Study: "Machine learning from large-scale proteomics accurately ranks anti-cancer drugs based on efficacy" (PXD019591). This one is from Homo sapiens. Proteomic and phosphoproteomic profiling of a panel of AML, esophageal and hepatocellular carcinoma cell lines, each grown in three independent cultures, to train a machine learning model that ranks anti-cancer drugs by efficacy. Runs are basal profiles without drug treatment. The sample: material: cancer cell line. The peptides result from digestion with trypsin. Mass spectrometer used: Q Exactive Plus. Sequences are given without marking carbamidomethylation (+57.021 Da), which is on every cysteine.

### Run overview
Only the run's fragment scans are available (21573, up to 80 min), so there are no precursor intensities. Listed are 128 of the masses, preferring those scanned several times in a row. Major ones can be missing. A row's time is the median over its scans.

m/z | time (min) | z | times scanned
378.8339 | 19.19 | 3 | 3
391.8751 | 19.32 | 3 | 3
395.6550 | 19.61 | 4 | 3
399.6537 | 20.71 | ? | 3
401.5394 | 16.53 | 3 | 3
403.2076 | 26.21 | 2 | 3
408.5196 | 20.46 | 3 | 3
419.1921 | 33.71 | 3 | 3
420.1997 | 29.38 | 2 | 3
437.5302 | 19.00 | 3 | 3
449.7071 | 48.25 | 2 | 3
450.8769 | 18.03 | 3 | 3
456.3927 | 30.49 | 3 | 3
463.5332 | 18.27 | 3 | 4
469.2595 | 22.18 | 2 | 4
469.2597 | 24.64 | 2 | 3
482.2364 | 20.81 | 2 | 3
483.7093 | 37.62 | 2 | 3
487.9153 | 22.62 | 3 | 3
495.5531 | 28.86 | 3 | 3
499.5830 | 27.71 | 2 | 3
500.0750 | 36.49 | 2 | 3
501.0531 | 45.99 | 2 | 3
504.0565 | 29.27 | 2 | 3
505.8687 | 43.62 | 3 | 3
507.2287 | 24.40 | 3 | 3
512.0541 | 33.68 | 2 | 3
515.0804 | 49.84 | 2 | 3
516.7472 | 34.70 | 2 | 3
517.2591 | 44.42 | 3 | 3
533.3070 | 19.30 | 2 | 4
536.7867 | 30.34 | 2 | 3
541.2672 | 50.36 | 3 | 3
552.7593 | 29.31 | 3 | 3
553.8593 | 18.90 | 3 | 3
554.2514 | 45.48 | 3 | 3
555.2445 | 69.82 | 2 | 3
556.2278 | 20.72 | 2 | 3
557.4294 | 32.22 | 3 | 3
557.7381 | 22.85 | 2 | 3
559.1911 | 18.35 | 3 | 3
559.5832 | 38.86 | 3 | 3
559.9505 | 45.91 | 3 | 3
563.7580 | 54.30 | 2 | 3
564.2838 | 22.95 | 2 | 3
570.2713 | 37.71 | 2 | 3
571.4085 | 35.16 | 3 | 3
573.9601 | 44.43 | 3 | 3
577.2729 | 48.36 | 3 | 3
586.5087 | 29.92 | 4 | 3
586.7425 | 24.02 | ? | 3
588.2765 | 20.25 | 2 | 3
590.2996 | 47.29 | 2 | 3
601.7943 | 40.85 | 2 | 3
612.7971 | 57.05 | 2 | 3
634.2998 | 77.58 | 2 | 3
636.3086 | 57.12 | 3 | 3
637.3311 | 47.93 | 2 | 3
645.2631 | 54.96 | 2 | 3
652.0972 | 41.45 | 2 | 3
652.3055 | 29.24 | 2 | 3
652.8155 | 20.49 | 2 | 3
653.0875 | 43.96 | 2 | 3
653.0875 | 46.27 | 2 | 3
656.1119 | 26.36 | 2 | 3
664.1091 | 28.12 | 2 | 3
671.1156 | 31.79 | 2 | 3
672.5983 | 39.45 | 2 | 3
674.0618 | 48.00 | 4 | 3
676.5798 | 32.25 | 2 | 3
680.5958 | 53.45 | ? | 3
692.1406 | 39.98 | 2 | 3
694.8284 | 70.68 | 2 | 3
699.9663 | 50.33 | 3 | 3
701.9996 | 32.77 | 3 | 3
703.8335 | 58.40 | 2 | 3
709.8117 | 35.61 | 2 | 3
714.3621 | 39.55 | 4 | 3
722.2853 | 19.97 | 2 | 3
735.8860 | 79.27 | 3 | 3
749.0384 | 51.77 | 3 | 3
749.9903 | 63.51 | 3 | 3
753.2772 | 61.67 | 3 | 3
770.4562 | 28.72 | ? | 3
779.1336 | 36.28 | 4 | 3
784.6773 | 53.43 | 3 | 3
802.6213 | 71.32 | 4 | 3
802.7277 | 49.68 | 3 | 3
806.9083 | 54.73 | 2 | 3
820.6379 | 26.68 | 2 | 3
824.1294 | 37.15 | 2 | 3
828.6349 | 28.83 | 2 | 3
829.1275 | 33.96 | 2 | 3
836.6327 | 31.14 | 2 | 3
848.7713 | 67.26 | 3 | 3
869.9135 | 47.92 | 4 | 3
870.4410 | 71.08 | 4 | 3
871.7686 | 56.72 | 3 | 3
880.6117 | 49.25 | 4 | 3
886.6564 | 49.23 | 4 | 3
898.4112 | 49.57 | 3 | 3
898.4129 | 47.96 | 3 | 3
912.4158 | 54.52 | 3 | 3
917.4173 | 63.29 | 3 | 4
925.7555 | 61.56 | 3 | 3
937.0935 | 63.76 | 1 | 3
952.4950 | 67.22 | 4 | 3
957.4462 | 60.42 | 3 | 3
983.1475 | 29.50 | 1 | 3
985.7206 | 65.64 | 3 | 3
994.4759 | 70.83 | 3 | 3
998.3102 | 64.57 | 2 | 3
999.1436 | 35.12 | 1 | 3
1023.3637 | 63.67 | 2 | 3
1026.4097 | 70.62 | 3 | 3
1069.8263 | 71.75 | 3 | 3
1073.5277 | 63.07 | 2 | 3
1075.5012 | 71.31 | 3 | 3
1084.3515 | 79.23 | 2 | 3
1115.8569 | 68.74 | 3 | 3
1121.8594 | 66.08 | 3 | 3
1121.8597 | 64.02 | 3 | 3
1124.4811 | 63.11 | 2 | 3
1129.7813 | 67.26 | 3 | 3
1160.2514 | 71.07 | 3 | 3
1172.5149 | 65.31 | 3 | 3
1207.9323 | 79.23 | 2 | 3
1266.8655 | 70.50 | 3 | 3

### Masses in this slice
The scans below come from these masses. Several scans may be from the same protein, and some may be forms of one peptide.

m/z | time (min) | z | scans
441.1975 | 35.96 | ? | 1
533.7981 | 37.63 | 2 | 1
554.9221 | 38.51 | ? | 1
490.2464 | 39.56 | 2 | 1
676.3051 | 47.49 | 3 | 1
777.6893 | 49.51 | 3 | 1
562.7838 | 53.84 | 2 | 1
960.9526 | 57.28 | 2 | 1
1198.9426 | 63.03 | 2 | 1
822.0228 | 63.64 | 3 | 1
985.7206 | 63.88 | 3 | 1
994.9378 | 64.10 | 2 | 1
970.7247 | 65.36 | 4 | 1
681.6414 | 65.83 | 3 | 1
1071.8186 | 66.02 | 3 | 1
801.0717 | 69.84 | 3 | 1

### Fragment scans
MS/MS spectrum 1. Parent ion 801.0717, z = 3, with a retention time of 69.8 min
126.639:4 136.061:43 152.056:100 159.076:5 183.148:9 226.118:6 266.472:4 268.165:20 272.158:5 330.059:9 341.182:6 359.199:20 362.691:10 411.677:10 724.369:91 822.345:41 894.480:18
Annotated peaks: 822.345 -> y(7), 411.677 -> y(7)++, 159.076 -> b(2) +SA, 272.158 -> b(3) +L, 724.369 -> y(7)-H3PO4, 362.691 -> y(7)-H3PO4++, 894.480 -> y(9)-H3PO4, 341.182 -> b(4)-H2O, 226.118 -> internal PQ, 268.165 -> internal PLG
Assignment: SALSLELQEVEPLGLPQAS[+79.9663]PSR (prob. 60%)
Source protein: Enhancer of mRNA-decapping protein 4 (EDC4, Q6P2E9), if the peptide is right

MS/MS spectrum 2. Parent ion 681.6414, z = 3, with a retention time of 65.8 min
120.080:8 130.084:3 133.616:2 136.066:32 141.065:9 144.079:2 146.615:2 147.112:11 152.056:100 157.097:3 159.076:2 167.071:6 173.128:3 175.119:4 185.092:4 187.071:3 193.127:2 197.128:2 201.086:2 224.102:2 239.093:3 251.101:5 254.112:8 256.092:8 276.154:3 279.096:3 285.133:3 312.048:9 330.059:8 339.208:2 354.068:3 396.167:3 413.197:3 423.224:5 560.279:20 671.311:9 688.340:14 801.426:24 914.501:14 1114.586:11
Annotated peaks: 147.112 -> y(1) +K, 276.154 -> y(2) +E, 423.224 -> y(3) +F, 560.279 -> y(4) +H, 688.340 -> y(5) +Q, 801.426 -> y(6) +L, 914.501 -> y(7) +L, 1114.586 -> y(9) +AE, 187.071 -> b(2) +AD, 354.068 -> b(3) +S[+79.9663], 130.084 -> y(1)-NH3, 671.311 -> y(5)-NH3, 256.092 -> b(3)-H3PO4, 159.076 -> a(2), 120.080 -> imm. F
Assignment: ADS[+79.9663]PSIDYAELLQHFEK (prob. 95%)
Source protein: Protein VAC14 homolog (VAC14, Q08AM6)

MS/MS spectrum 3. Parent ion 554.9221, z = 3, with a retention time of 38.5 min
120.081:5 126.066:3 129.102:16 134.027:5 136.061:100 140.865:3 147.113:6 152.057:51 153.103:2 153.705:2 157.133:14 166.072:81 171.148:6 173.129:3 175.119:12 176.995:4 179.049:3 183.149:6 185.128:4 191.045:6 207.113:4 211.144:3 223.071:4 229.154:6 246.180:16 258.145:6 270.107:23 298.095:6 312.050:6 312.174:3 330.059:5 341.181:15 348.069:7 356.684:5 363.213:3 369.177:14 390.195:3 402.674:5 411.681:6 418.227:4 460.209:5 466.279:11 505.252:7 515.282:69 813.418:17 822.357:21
Annotated peaks: 147.113 -> y(1) +K, 246.180 -> y(2) +V, 418.227 -> y(4) +GD, 515.282 -> y(5) +P, 258.145 -> y(5)++, 363.213 -> y(7)++ +PL, 185.128 -> b(2) +AL, 129.102 -> y(1)-H2O, 229.154 -> y(2)-NH3, 157.133 -> a(2), 270.107 -> internal PGD, 369.177 -> internal PGDV
Assignment: ALCHTTSS[+79.9663]PLPGDVK (prob. 65%); alternatively ALCHTTS[+79.9663]SPLPGDVK (prob. 20%); alternatively ALCHTT[+79.9663]SSPLPGDVK (prob. 5%)
The fragments leave the site open.
Source protein: 5-azacytidine-induced protein 2 (AZI2, Q9H6S1)

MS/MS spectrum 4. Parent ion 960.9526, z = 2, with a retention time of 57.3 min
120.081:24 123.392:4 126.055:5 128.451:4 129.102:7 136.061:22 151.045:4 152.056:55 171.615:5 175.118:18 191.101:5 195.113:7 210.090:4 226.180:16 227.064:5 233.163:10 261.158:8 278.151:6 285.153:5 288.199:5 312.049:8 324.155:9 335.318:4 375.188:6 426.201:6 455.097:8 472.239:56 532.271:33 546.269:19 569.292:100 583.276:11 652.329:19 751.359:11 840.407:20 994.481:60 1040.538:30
Annotated peaks: 191.101 -> y(2) +TA, 375.188 -> y(4) +PS, 472.239 -> y(5) +P, 569.292 -> y(6) +P, 261.158 -> b(2) +IF, 652.329 -> y(7)-H3PO4, 233.163 -> a(2), 324.155 -> internal PPE, 120.081 -> imm. F
Assignment: IFPPETSASVAAT[+79.9663]PPPSTA (prob. 60%); alternatively IFPPETSAS[+79.9663]VAATPPPSTA (prob. 15%); alternatively IFPPETS[+79.9663]ASVAATPPPSTA (prob. 10%)
The fragments leave the site open.
Source protein: Poly [ADP-ribose] polymerase 1 (PARP1, P09874)

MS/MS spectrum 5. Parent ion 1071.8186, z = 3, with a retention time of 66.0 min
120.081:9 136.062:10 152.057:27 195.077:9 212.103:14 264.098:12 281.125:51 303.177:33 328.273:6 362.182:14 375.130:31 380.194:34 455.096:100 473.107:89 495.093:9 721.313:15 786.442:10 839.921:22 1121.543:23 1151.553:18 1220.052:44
Annotated peaks: 303.177 -> y(3) +GAR, 721.313 -> y(7), 1121.543 -> y(11), 212.103 -> b(2) +NP, 195.077 -> b(2)-NH3, 281.125 -> b(3)-H3PO4, 380.194 -> b(4)-H3PO4, 120.081 -> imm. F
Assignment: NPS[+79.9663]VIFSSCGDLDLLEHQTSLVSSEDGAR (prob. 45%); alternatively NPSVIFS[+79.9663]SCGDLDLLEHQTSLVSSEDGAR (prob. 20%); alternatively NPSVIFSS[+79.9663]CGDLDLLEHQTSLVSSEDGAR (prob. 20%)
The fragments leave the site open.
Source protein: Protein furry homolog (FRY, Q5TBA9)

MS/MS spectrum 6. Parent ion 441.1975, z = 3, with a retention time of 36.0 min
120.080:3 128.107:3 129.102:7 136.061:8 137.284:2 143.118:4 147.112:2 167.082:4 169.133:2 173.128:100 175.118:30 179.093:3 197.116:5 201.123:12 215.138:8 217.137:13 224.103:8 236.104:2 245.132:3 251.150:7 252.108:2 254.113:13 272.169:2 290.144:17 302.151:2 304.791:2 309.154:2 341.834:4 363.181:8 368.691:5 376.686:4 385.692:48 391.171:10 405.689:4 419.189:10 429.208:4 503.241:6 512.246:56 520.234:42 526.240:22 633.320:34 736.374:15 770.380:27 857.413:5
Annotated peaks: 175.118 -> y(1) +R, 290.144 -> y(2) +D, 419.189 -> y(3) +E, 520.234 -> y(4) +T, 633.320 -> y(5) +L, 770.380 -> y(6) +H, 385.692 -> y(6)++, 857.413 -> y(7) +S, 429.208 -> y(7)++, 201.123 -> b(2) +SL, 252.108 -> y(4)-NH3++, 376.686 -> y(6)-H2O++, 512.246 -> y(9)-H3PO4++, 173.128 -> a(2), 215.138 -> internal LT, 251.150 -> internal HL
Assignment: SLS[+79.9663]PSHLTEDR (prob. 99%)
Source protein: Zinc finger CCCH domain-containing protein 13 (ZC3H13, Q5T200)

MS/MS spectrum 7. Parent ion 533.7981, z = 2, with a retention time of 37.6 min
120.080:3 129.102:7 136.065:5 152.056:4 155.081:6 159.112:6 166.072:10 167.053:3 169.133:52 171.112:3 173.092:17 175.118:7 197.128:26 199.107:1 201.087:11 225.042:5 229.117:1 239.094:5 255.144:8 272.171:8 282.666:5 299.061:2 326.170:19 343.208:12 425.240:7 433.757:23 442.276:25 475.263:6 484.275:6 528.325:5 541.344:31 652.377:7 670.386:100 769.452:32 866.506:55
Annotated peaks: 175.118 -> y(1) +R, 272.171 -> y(2) +P, 343.208 -> y(3) +A, 442.276 -> y(4) +V, 541.344 -> y(5) +V, 670.386 -> y(6) +E, 769.452 -> y(7) +V, 866.506 -> y(8) +P, 433.757 -> y(8)++, 201.087 -> b(2) +AE, 255.144 -> y(2)-NH3, 652.377 -> y(6)-H2O, 425.240 -> y(8)-NH3++, 173.092 -> a(2), 169.133 -> internal PV-CO, 171.112 -> internal VA, 197.128 -> internal PV, 229.117 -> internal VE, 326.170 -> internal EPV
Assignment: AEPVEVVAPR (prob. 99%)
Source protein: Poly [ADP-ribose] polymerase 1 (PARP1, P09874)

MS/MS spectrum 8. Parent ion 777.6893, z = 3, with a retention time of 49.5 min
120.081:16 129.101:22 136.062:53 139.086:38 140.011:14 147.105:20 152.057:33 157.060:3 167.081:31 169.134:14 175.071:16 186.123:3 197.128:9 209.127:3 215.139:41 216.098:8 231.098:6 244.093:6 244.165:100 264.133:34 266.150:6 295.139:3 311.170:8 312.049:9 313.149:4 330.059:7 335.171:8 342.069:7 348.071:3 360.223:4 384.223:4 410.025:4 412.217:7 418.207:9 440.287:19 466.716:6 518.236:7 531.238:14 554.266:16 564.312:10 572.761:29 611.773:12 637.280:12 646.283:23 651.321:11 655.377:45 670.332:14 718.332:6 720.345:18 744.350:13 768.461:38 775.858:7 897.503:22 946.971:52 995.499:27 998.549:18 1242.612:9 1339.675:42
Annotated peaks: 244.165 -> y(2) +PK, 440.287 -> y(4) +PV, 655.377 -> y(6) +TN, 768.461 -> y(7) +I, 897.503 -> y(8) +E, 998.549 -> y(9) +T, 1242.612 -> y(11) +DE, 1339.675 -> y(12) +P, 946.971 -> y(17)++, 995.499 -> y(18)++ +P, 175.071 -> b(2) +SS, 342.069 -> b(3) +S[+79.9663], 129.101 -> y(1)-H2O, 157.060 -> b(2)-H2O, 244.093 -> b(3)-H3PO4, 169.134 -> internal PV-CO, 197.128 -> internal PV, 215.139 -> internal IT, 216.098 -> internal TN, 231.098 -> internal ET, 266.150 -> internal PPA, 295.139 -> internal TNP-H2O, 311.170 -> internal NPV, 313.149 -> internal TNP, 412.217 -> internal TNPV, 651.321 -> internal PPATHF, 120.081 -> imm. F
Assignment: SSS[+79.9663]PPATHFPDETEITNPVPK (prob. 90%); alternatively S[+79.9663]SSPPATHFPDETEITNPVPK (prob. 5%); alternatively SS[+79.9663]SPPATHFPDETEITNPVPK (prob. 5%)
The fragments leave the site open.
Source protein: DNA topoisomerase 2-alpha (TOP2A, P11388)

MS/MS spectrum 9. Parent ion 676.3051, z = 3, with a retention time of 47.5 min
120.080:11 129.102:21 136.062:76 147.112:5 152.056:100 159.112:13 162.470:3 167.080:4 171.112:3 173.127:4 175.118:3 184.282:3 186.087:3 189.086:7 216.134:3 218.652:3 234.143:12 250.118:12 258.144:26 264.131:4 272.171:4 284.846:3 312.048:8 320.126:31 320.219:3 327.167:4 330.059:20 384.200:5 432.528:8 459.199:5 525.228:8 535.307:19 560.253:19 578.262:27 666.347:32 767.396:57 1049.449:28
Annotated peaks: 147.112 -> y(1) +K, 234.143 -> y(2) +S, 535.307 -> y(5) +TSL, 666.347 -> y(6) +M, 767.396 -> y(7) +T, 384.200 -> y(7)++, 258.144 -> b(2) +KE, 129.102 -> y(1)-H2O, 216.134 -> y(2)-H2O, 1049.449 -> b(10)-H3PO4, 525.228 -> b(10)-H3PO4++, 320.126 -> internal MTS, 120.080 -> imm. F
Assignment: KETS[+79.9663]FGSSENITMTSLSK (prob. 25%); alternatively KETSFGSS[+79.9663]ENITMTSLSK (prob. 25%); alternatively KETSFGS[+79.9663]SENITMTSLSK (prob. 20%); alternatively KET[+79.9663]SFGSSENITMTSLSK (prob. 15%)
The fragments leave the site open.
Source protein: Synergin gamma (SYNRG, Q9UMZ2)

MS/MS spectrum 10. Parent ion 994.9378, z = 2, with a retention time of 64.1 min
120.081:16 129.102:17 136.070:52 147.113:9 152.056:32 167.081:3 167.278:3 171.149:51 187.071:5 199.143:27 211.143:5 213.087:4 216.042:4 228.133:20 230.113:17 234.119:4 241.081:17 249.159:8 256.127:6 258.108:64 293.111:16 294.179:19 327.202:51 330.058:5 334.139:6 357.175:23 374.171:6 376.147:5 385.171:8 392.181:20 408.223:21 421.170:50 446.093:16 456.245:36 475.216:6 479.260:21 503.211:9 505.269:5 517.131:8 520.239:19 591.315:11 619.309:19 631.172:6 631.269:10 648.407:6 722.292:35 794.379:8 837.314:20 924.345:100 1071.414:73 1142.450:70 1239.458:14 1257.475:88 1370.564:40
Annotated peaks: 147.113 -> y(1) +K, 294.179 -> y(2) +F, 408.223 -> y(3) +N, 479.260 -> y(4) +A, 722.292 -> y(5) +Y[+79.9663], 837.314 -> y(6) +D, 924.345 -> y(7) +S, 1071.414 -> y(8) +F, 1142.450 -> y(9) +A, 1257.475 -> y(10) +D, 1370.564 -> y(11) +I, 199.143 -> b(2) +VV, 327.202 -> b(3) +Q, 456.245 -> b(4) +E, 619.309 -> b(5) +Y, 129.102 -> y(1)-H2O, 1239.458 -> y(10)-H2O, 171.149 -> a(2), 591.315 -> a(5), 187.071 -> internal DA, 228.133 -> internal VQ, 230.113 -> internal QE-CO, 258.108 -> internal QE, 293.111 -> internal EY, 334.139 -> internal DAF, 357.175 -> internal VQE, 392.181 -> internal YID, 421.170 -> internal QEY, 446.093 -> internal SDY[+79.9663], 517.131 -> internal SDY[+79.9663]A, 520.239 -> internal VQEY, 120.081 -> imm. F, 216.042 -> imm. Y(ph)
Assignment: VVQEYIDAFSDY[+79.9663]ANFK (prob. 99%)
Source protein: Receptor-type tyrosine-protein phosphatase alpha (PTPRA, P18433)

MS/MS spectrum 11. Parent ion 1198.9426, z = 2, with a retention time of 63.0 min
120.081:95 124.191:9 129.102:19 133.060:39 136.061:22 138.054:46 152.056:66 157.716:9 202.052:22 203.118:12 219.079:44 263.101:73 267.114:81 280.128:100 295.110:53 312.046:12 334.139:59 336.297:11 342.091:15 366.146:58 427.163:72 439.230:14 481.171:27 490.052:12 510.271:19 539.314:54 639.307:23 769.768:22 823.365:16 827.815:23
Annotated peaks: 133.060 -> y(1) +N, 280.128 -> y(2) +F, 427.163 -> y(3) +M[+15.9949], 439.230 -> b(3) +KYF, 510.271 -> b(4) +A, 639.307 -> b(5) +E, 769.768 -> b(12)++, 263.101 -> y(2)-NH3, 481.171 -> y(4)-NH3, 823.365 -> b(7)-H3PO4, 827.815 -> b(14)-H3PO4++, 219.079 -> internal AM[+15.9949], 267.114 -> internal M[+15.9949]F-CO, 295.110 -> internal M[+15.9949]F, 334.139 -> internal DFA, 366.146 -> internal FAM[+15.9949], 120.081 -> imm. F
Assignment: KYFAES[+79.9663]DEEEDDVDFAM[+15.9949]FN (prob. 99%)
Source protein: DNA topoisomerase 2-beta (TOP2B, Q02880)

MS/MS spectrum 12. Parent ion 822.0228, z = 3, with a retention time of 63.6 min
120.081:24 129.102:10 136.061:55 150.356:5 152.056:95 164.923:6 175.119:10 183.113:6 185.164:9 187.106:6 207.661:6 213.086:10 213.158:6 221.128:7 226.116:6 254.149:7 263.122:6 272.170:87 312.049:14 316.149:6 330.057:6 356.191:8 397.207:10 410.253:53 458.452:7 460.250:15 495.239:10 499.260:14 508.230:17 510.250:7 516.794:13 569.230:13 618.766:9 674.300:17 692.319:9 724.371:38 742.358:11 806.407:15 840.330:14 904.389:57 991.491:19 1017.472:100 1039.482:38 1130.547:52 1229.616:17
Annotated peaks: 175.119 -> y(1) +R, 272.170 -> y(2) +P, 840.330 -> y(7), 508.230 -> b(4), 692.319 -> b(6) +PS, 904.389 -> b(8) +PD, 1017.472 -> b(9) +I, 1130.547 -> b(10) +I, 1229.616 -> b(11) +V, 499.260 -> y(5)-H3PO4, 742.358 -> y(7)-H3PO4, 569.230 -> y(10)-H3PO4++, 618.766 -> y(11)-H3PO4++, 410.253 -> b(4)-H3PO4, 674.300 -> b(6)-H2O, 806.407 -> b(8)-H3PO4, 460.250 -> b(9)-H3PO4++, 516.794 -> b(10)-H3PO4++, 185.164 -> internal IV-CO, 213.086 -> internal PD, 213.158 -> internal IV, 510.250 -> internal PSPDI
Assignment: GRLT[+79.9663]PSPDIIVLS[+79.9663]DNEASS[+79.9663]PR (prob. 80%); alternatively GRLT[+79.9663]PSPDIIVLS[+79.9663]DNEAS[+79.9663]SPR (prob. 15%)
The fragments leave the site open.
Source protein: Transcriptional repressor p66-beta (GATAD2B, Q8WXI9)

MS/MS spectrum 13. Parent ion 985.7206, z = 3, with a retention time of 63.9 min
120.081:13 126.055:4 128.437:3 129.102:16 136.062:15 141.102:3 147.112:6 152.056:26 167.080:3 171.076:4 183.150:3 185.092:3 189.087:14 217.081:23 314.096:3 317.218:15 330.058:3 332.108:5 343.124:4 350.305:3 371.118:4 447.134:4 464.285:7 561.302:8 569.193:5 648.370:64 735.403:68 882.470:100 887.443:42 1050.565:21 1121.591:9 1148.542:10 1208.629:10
Annotated peaks: 147.112 -> y(1) +K, 317.218 -> y(3) +GL, 464.285 -> y(4) +F, 648.370 -> y(6) +PS, 735.403 -> y(7) +S, 882.470 -> y(8) +F, 1148.542 -> y(10) +S[+79.9663]V, 217.081 -> b(2) +SE, 332.108 -> b(3) +D, 447.134 -> b(4) +D, 129.102 -> y(1)-H2O, 1050.565 -> y(10)-H3PO4, 1121.591 -> y(11)-H3PO4, 561.302 -> y(11)-H3PO4++, 1208.629 -> y(12)-H3PO4, 314.096 -> b(3)-H2O, 189.087 -> a(2), 167.080 -> internal SP-H2O, 185.092 -> internal SP, 120.081 -> imm. F
Assignment: SEDDS[+79.9663]AKFDSNEEDSAS[+79.9663]VFSPSFGLK (prob. 55%); alternatively SEDDSAKFDS[+79.9663]NEEDSAS[+79.9663]VFSPSFGLK (prob. 30%)
The fragments leave the site open.
Source protein: DNA topoisomerase 2-beta (TOP2B, Q02880)

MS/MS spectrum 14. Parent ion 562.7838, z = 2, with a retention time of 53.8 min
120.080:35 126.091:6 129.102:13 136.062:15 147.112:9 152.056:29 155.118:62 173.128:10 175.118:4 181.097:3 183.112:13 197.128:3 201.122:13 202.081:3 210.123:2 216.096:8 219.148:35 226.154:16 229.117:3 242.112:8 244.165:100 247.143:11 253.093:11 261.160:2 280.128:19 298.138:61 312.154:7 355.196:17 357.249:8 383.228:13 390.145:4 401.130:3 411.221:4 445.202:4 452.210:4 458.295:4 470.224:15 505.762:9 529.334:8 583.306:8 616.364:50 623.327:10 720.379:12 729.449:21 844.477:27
Annotated peaks: 147.112 -> y(1) +K, 244.165 -> y(2) +P, 357.249 -> y(3) +I, 458.295 -> y(4) +T, 529.334 -> y(5) +A, 616.364 -> y(6) +S, 729.449 -> y(7) +I, 844.477 -> y(8) +D, 129.102 -> y(1)-H2O, 226.154 -> y(2)-H2O, 183.112 -> b(2)-H3PO4, 298.138 -> b(3)-H3PO4, 411.221 -> b(4)-H3PO4, 253.093 -> a(2), 173.128 -> internal IS-CO, 201.122 -> internal IS, 229.117 -> internal ID, 383.228 -> internal ATIP
Assignment: S[+79.9663]IDISATIPK (prob. 99%)
Source protein: Condensin complex subunit 2 (NCAPH, Q15003)

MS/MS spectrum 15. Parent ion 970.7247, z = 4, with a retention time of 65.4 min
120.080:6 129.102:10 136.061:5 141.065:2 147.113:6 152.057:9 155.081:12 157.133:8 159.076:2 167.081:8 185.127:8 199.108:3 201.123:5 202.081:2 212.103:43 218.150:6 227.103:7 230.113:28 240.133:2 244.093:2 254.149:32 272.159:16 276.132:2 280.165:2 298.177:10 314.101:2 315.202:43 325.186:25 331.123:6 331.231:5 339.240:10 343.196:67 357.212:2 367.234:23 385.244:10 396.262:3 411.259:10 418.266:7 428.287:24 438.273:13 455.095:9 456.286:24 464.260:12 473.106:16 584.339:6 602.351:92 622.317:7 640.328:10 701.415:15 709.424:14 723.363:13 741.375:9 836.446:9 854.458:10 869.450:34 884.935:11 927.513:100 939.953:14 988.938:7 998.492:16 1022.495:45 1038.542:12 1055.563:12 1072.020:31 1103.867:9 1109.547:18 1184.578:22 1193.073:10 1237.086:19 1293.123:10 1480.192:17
Annotated peaks: 147.113 -> y(1) +K, 218.150 -> y(2) +A, 331.231 -> y(3) +L, 418.266 -> y(4) +S, 602.351 -> y(6) +PS, 701.415 -> y(7) +V, 927.513 -> y(9) +PE, 464.260 -> y(9)++, 1055.563 -> y(10) +Q, 159.076 -> b(2) +AS, 230.113 -> b(3) +A, 343.196 -> b(4) +I, 456.286 -> b(5) +L, 709.424 -> b(8) +PGV, 129.102 -> y(1)-H2O, 201.123 -> y(2)-NH3, 584.339 -> y(6)-H2O, 1038.542 -> y(10)-NH3, 884.935 -> y(16)-H3PO4++, 988.938 -> y(17)-H2O++, 1022.495 -> y(18)-H3PO4++, 1072.020 -> y(19)-H3PO4++, 1237.086 -> y(22)-H3PO4++, 141.065 -> b(2)-H2O, 212.103 -> b(3)-H2O, 325.186 -> b(4)-H2O, 438.273 -> b(5)-H2O, 315.202 -> a(4), 428.287 -> a(5), 155.081 -> internal PG, 157.133 -> internal AI-CO, 185.127 -> internal AI, 199.108 -> internal PE-CO, 202.081 -> internal SN, 227.103 -> internal PE, 244.093 -> internal NE, 254.149 -> internal PGV, 272.159 -> internal SAI, 276.132 -> internal FQ, 331.123 -> internal SNE, 357.212 -> internal VLGS, 367.234 -> internal LPGV, 385.244 -> internal SAIL, 120.080 -> imm. F
Assignment: ASAILPGVLGSETLSNEVFQES[+79.9663]EEEKQPEVPSSLAK (prob. 90%)
Source protein: Protein Niban 1 (NIBAN1, Q9BZQ8)

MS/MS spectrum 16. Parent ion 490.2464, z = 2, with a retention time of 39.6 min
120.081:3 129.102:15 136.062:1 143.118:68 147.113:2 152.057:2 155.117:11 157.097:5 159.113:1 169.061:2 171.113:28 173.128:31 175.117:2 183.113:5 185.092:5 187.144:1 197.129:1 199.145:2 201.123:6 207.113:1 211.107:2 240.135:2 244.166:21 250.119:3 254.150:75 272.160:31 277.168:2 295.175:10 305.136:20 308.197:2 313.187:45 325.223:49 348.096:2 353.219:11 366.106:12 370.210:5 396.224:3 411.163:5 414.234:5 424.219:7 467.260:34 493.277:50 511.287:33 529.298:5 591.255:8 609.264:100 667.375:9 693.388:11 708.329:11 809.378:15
Annotated peaks: 147.113 -> y(1) +K, 244.166 -> y(2) +P, 411.163 -> y(3) +S[+79.9663], 609.264 -> y(5) +PT, 305.136 -> y(5)++, 708.329 -> y(6) +V, 809.378 -> y(7) +T, 171.113 -> b(2) +GL, 272.160 -> b(3) +T, 129.102 -> y(1)-H2O, 313.187 -> y(3)-H3PO4, 414.234 -> y(4)-H3PO4, 511.287 -> y(5)-H3PO4, 591.255 -> y(5)-H2O, 254.150 -> b(3)-H2O, 353.219 -> b(4)-H2O, 143.118 -> a(2), 173.128 -> internal TV-CO, 183.113 -> internal TV-H2O, 197.129 -> internal VP, 201.123 -> internal TV, 348.096 -> internal PTS[+79.9663]-H2O, 366.106 -> internal PTS[+79.9663]
Assignment: GLTVPTS[+79.9663]PK (prob. 99%)
Source protein: Programmed cell death protein 4 (PDCD4, Q53EL6)

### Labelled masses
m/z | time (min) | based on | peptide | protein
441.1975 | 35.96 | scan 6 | SLS[+79.9663]PSHLTEDR | ZC3H13
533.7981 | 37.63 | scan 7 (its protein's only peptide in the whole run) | AEPVEVVAPR | PARP1 (rests on one peptide)
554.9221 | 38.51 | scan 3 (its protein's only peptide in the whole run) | ALCHTTSS[+79.9663]PLPGDVK (site uncertain) | AZI2 (rests on one peptide)
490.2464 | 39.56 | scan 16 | GLTVPTS[+79.9663]PK | PDCD4
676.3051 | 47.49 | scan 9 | KETS[+79.9663]FGSSENITMTSLSK (site uncertain) | SYNRG
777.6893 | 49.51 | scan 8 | SSS[+79.9663]PPATHFPDETEITNPVPK (site uncertain) | TOP2A
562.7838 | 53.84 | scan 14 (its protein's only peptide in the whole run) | S[+79.9663]IDISATIPK | NCAPH (rests on one peptide)
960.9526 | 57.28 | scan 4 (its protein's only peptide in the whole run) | IFPPETSASVAAT[+79.9663]PPPSTA (site uncertain) | PARP1 (rests on one peptide)
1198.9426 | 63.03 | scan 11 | KYFAES[+79.9663]DEEEDDVDFAM[+15.9949]FN | TOP2B
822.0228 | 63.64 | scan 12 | GRLT[+79.9663]PSPDIIVLS[+79.9663]DNEASS[+79.9663]PR (site uncertain) | GATAD2B
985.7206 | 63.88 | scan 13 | SEDDS[+79.9663]AKFDSNEEDSAS[+79.9663]VFSPSFGLK (site uncertain) | TOP2B
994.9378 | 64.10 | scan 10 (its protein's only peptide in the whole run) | VVQEYIDAFSDY[+79.9663]ANFK | PTPRA (rests on one peptide)
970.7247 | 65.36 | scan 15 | ASAILPGVLGSETLSNEVFQES[+79.9663]EEEKQPEVPSSLAK | NIBAN1
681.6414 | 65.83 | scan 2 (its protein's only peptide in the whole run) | ADS[+79.9663]PSIDYAELLQHFEK | VAC14 (rests on one peptide)
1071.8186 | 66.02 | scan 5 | NPS[+79.9663]VIFSSCGDLDLLEHQTSLVSSEDGAR (site uncertain) | FRY
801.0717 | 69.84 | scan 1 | SALSLELQEVEPLGLPQAS[+79.9663]PSR (uncertain) | EDC4, if the peptide is right

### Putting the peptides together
- Scans 4 and 7: 2 peptides of Poly [ADP-ribose] polymerase 1 (PARP1, P09874). These scans cover residues 356-374 and 487-496 of its 1014 residues.
- Scans 11 and 13: 2 peptides of DNA topoisomerase 2-beta (TOP2B, Q02880). These scans cover residues 1457-1482 and 1608-1626 of its 1626 residues.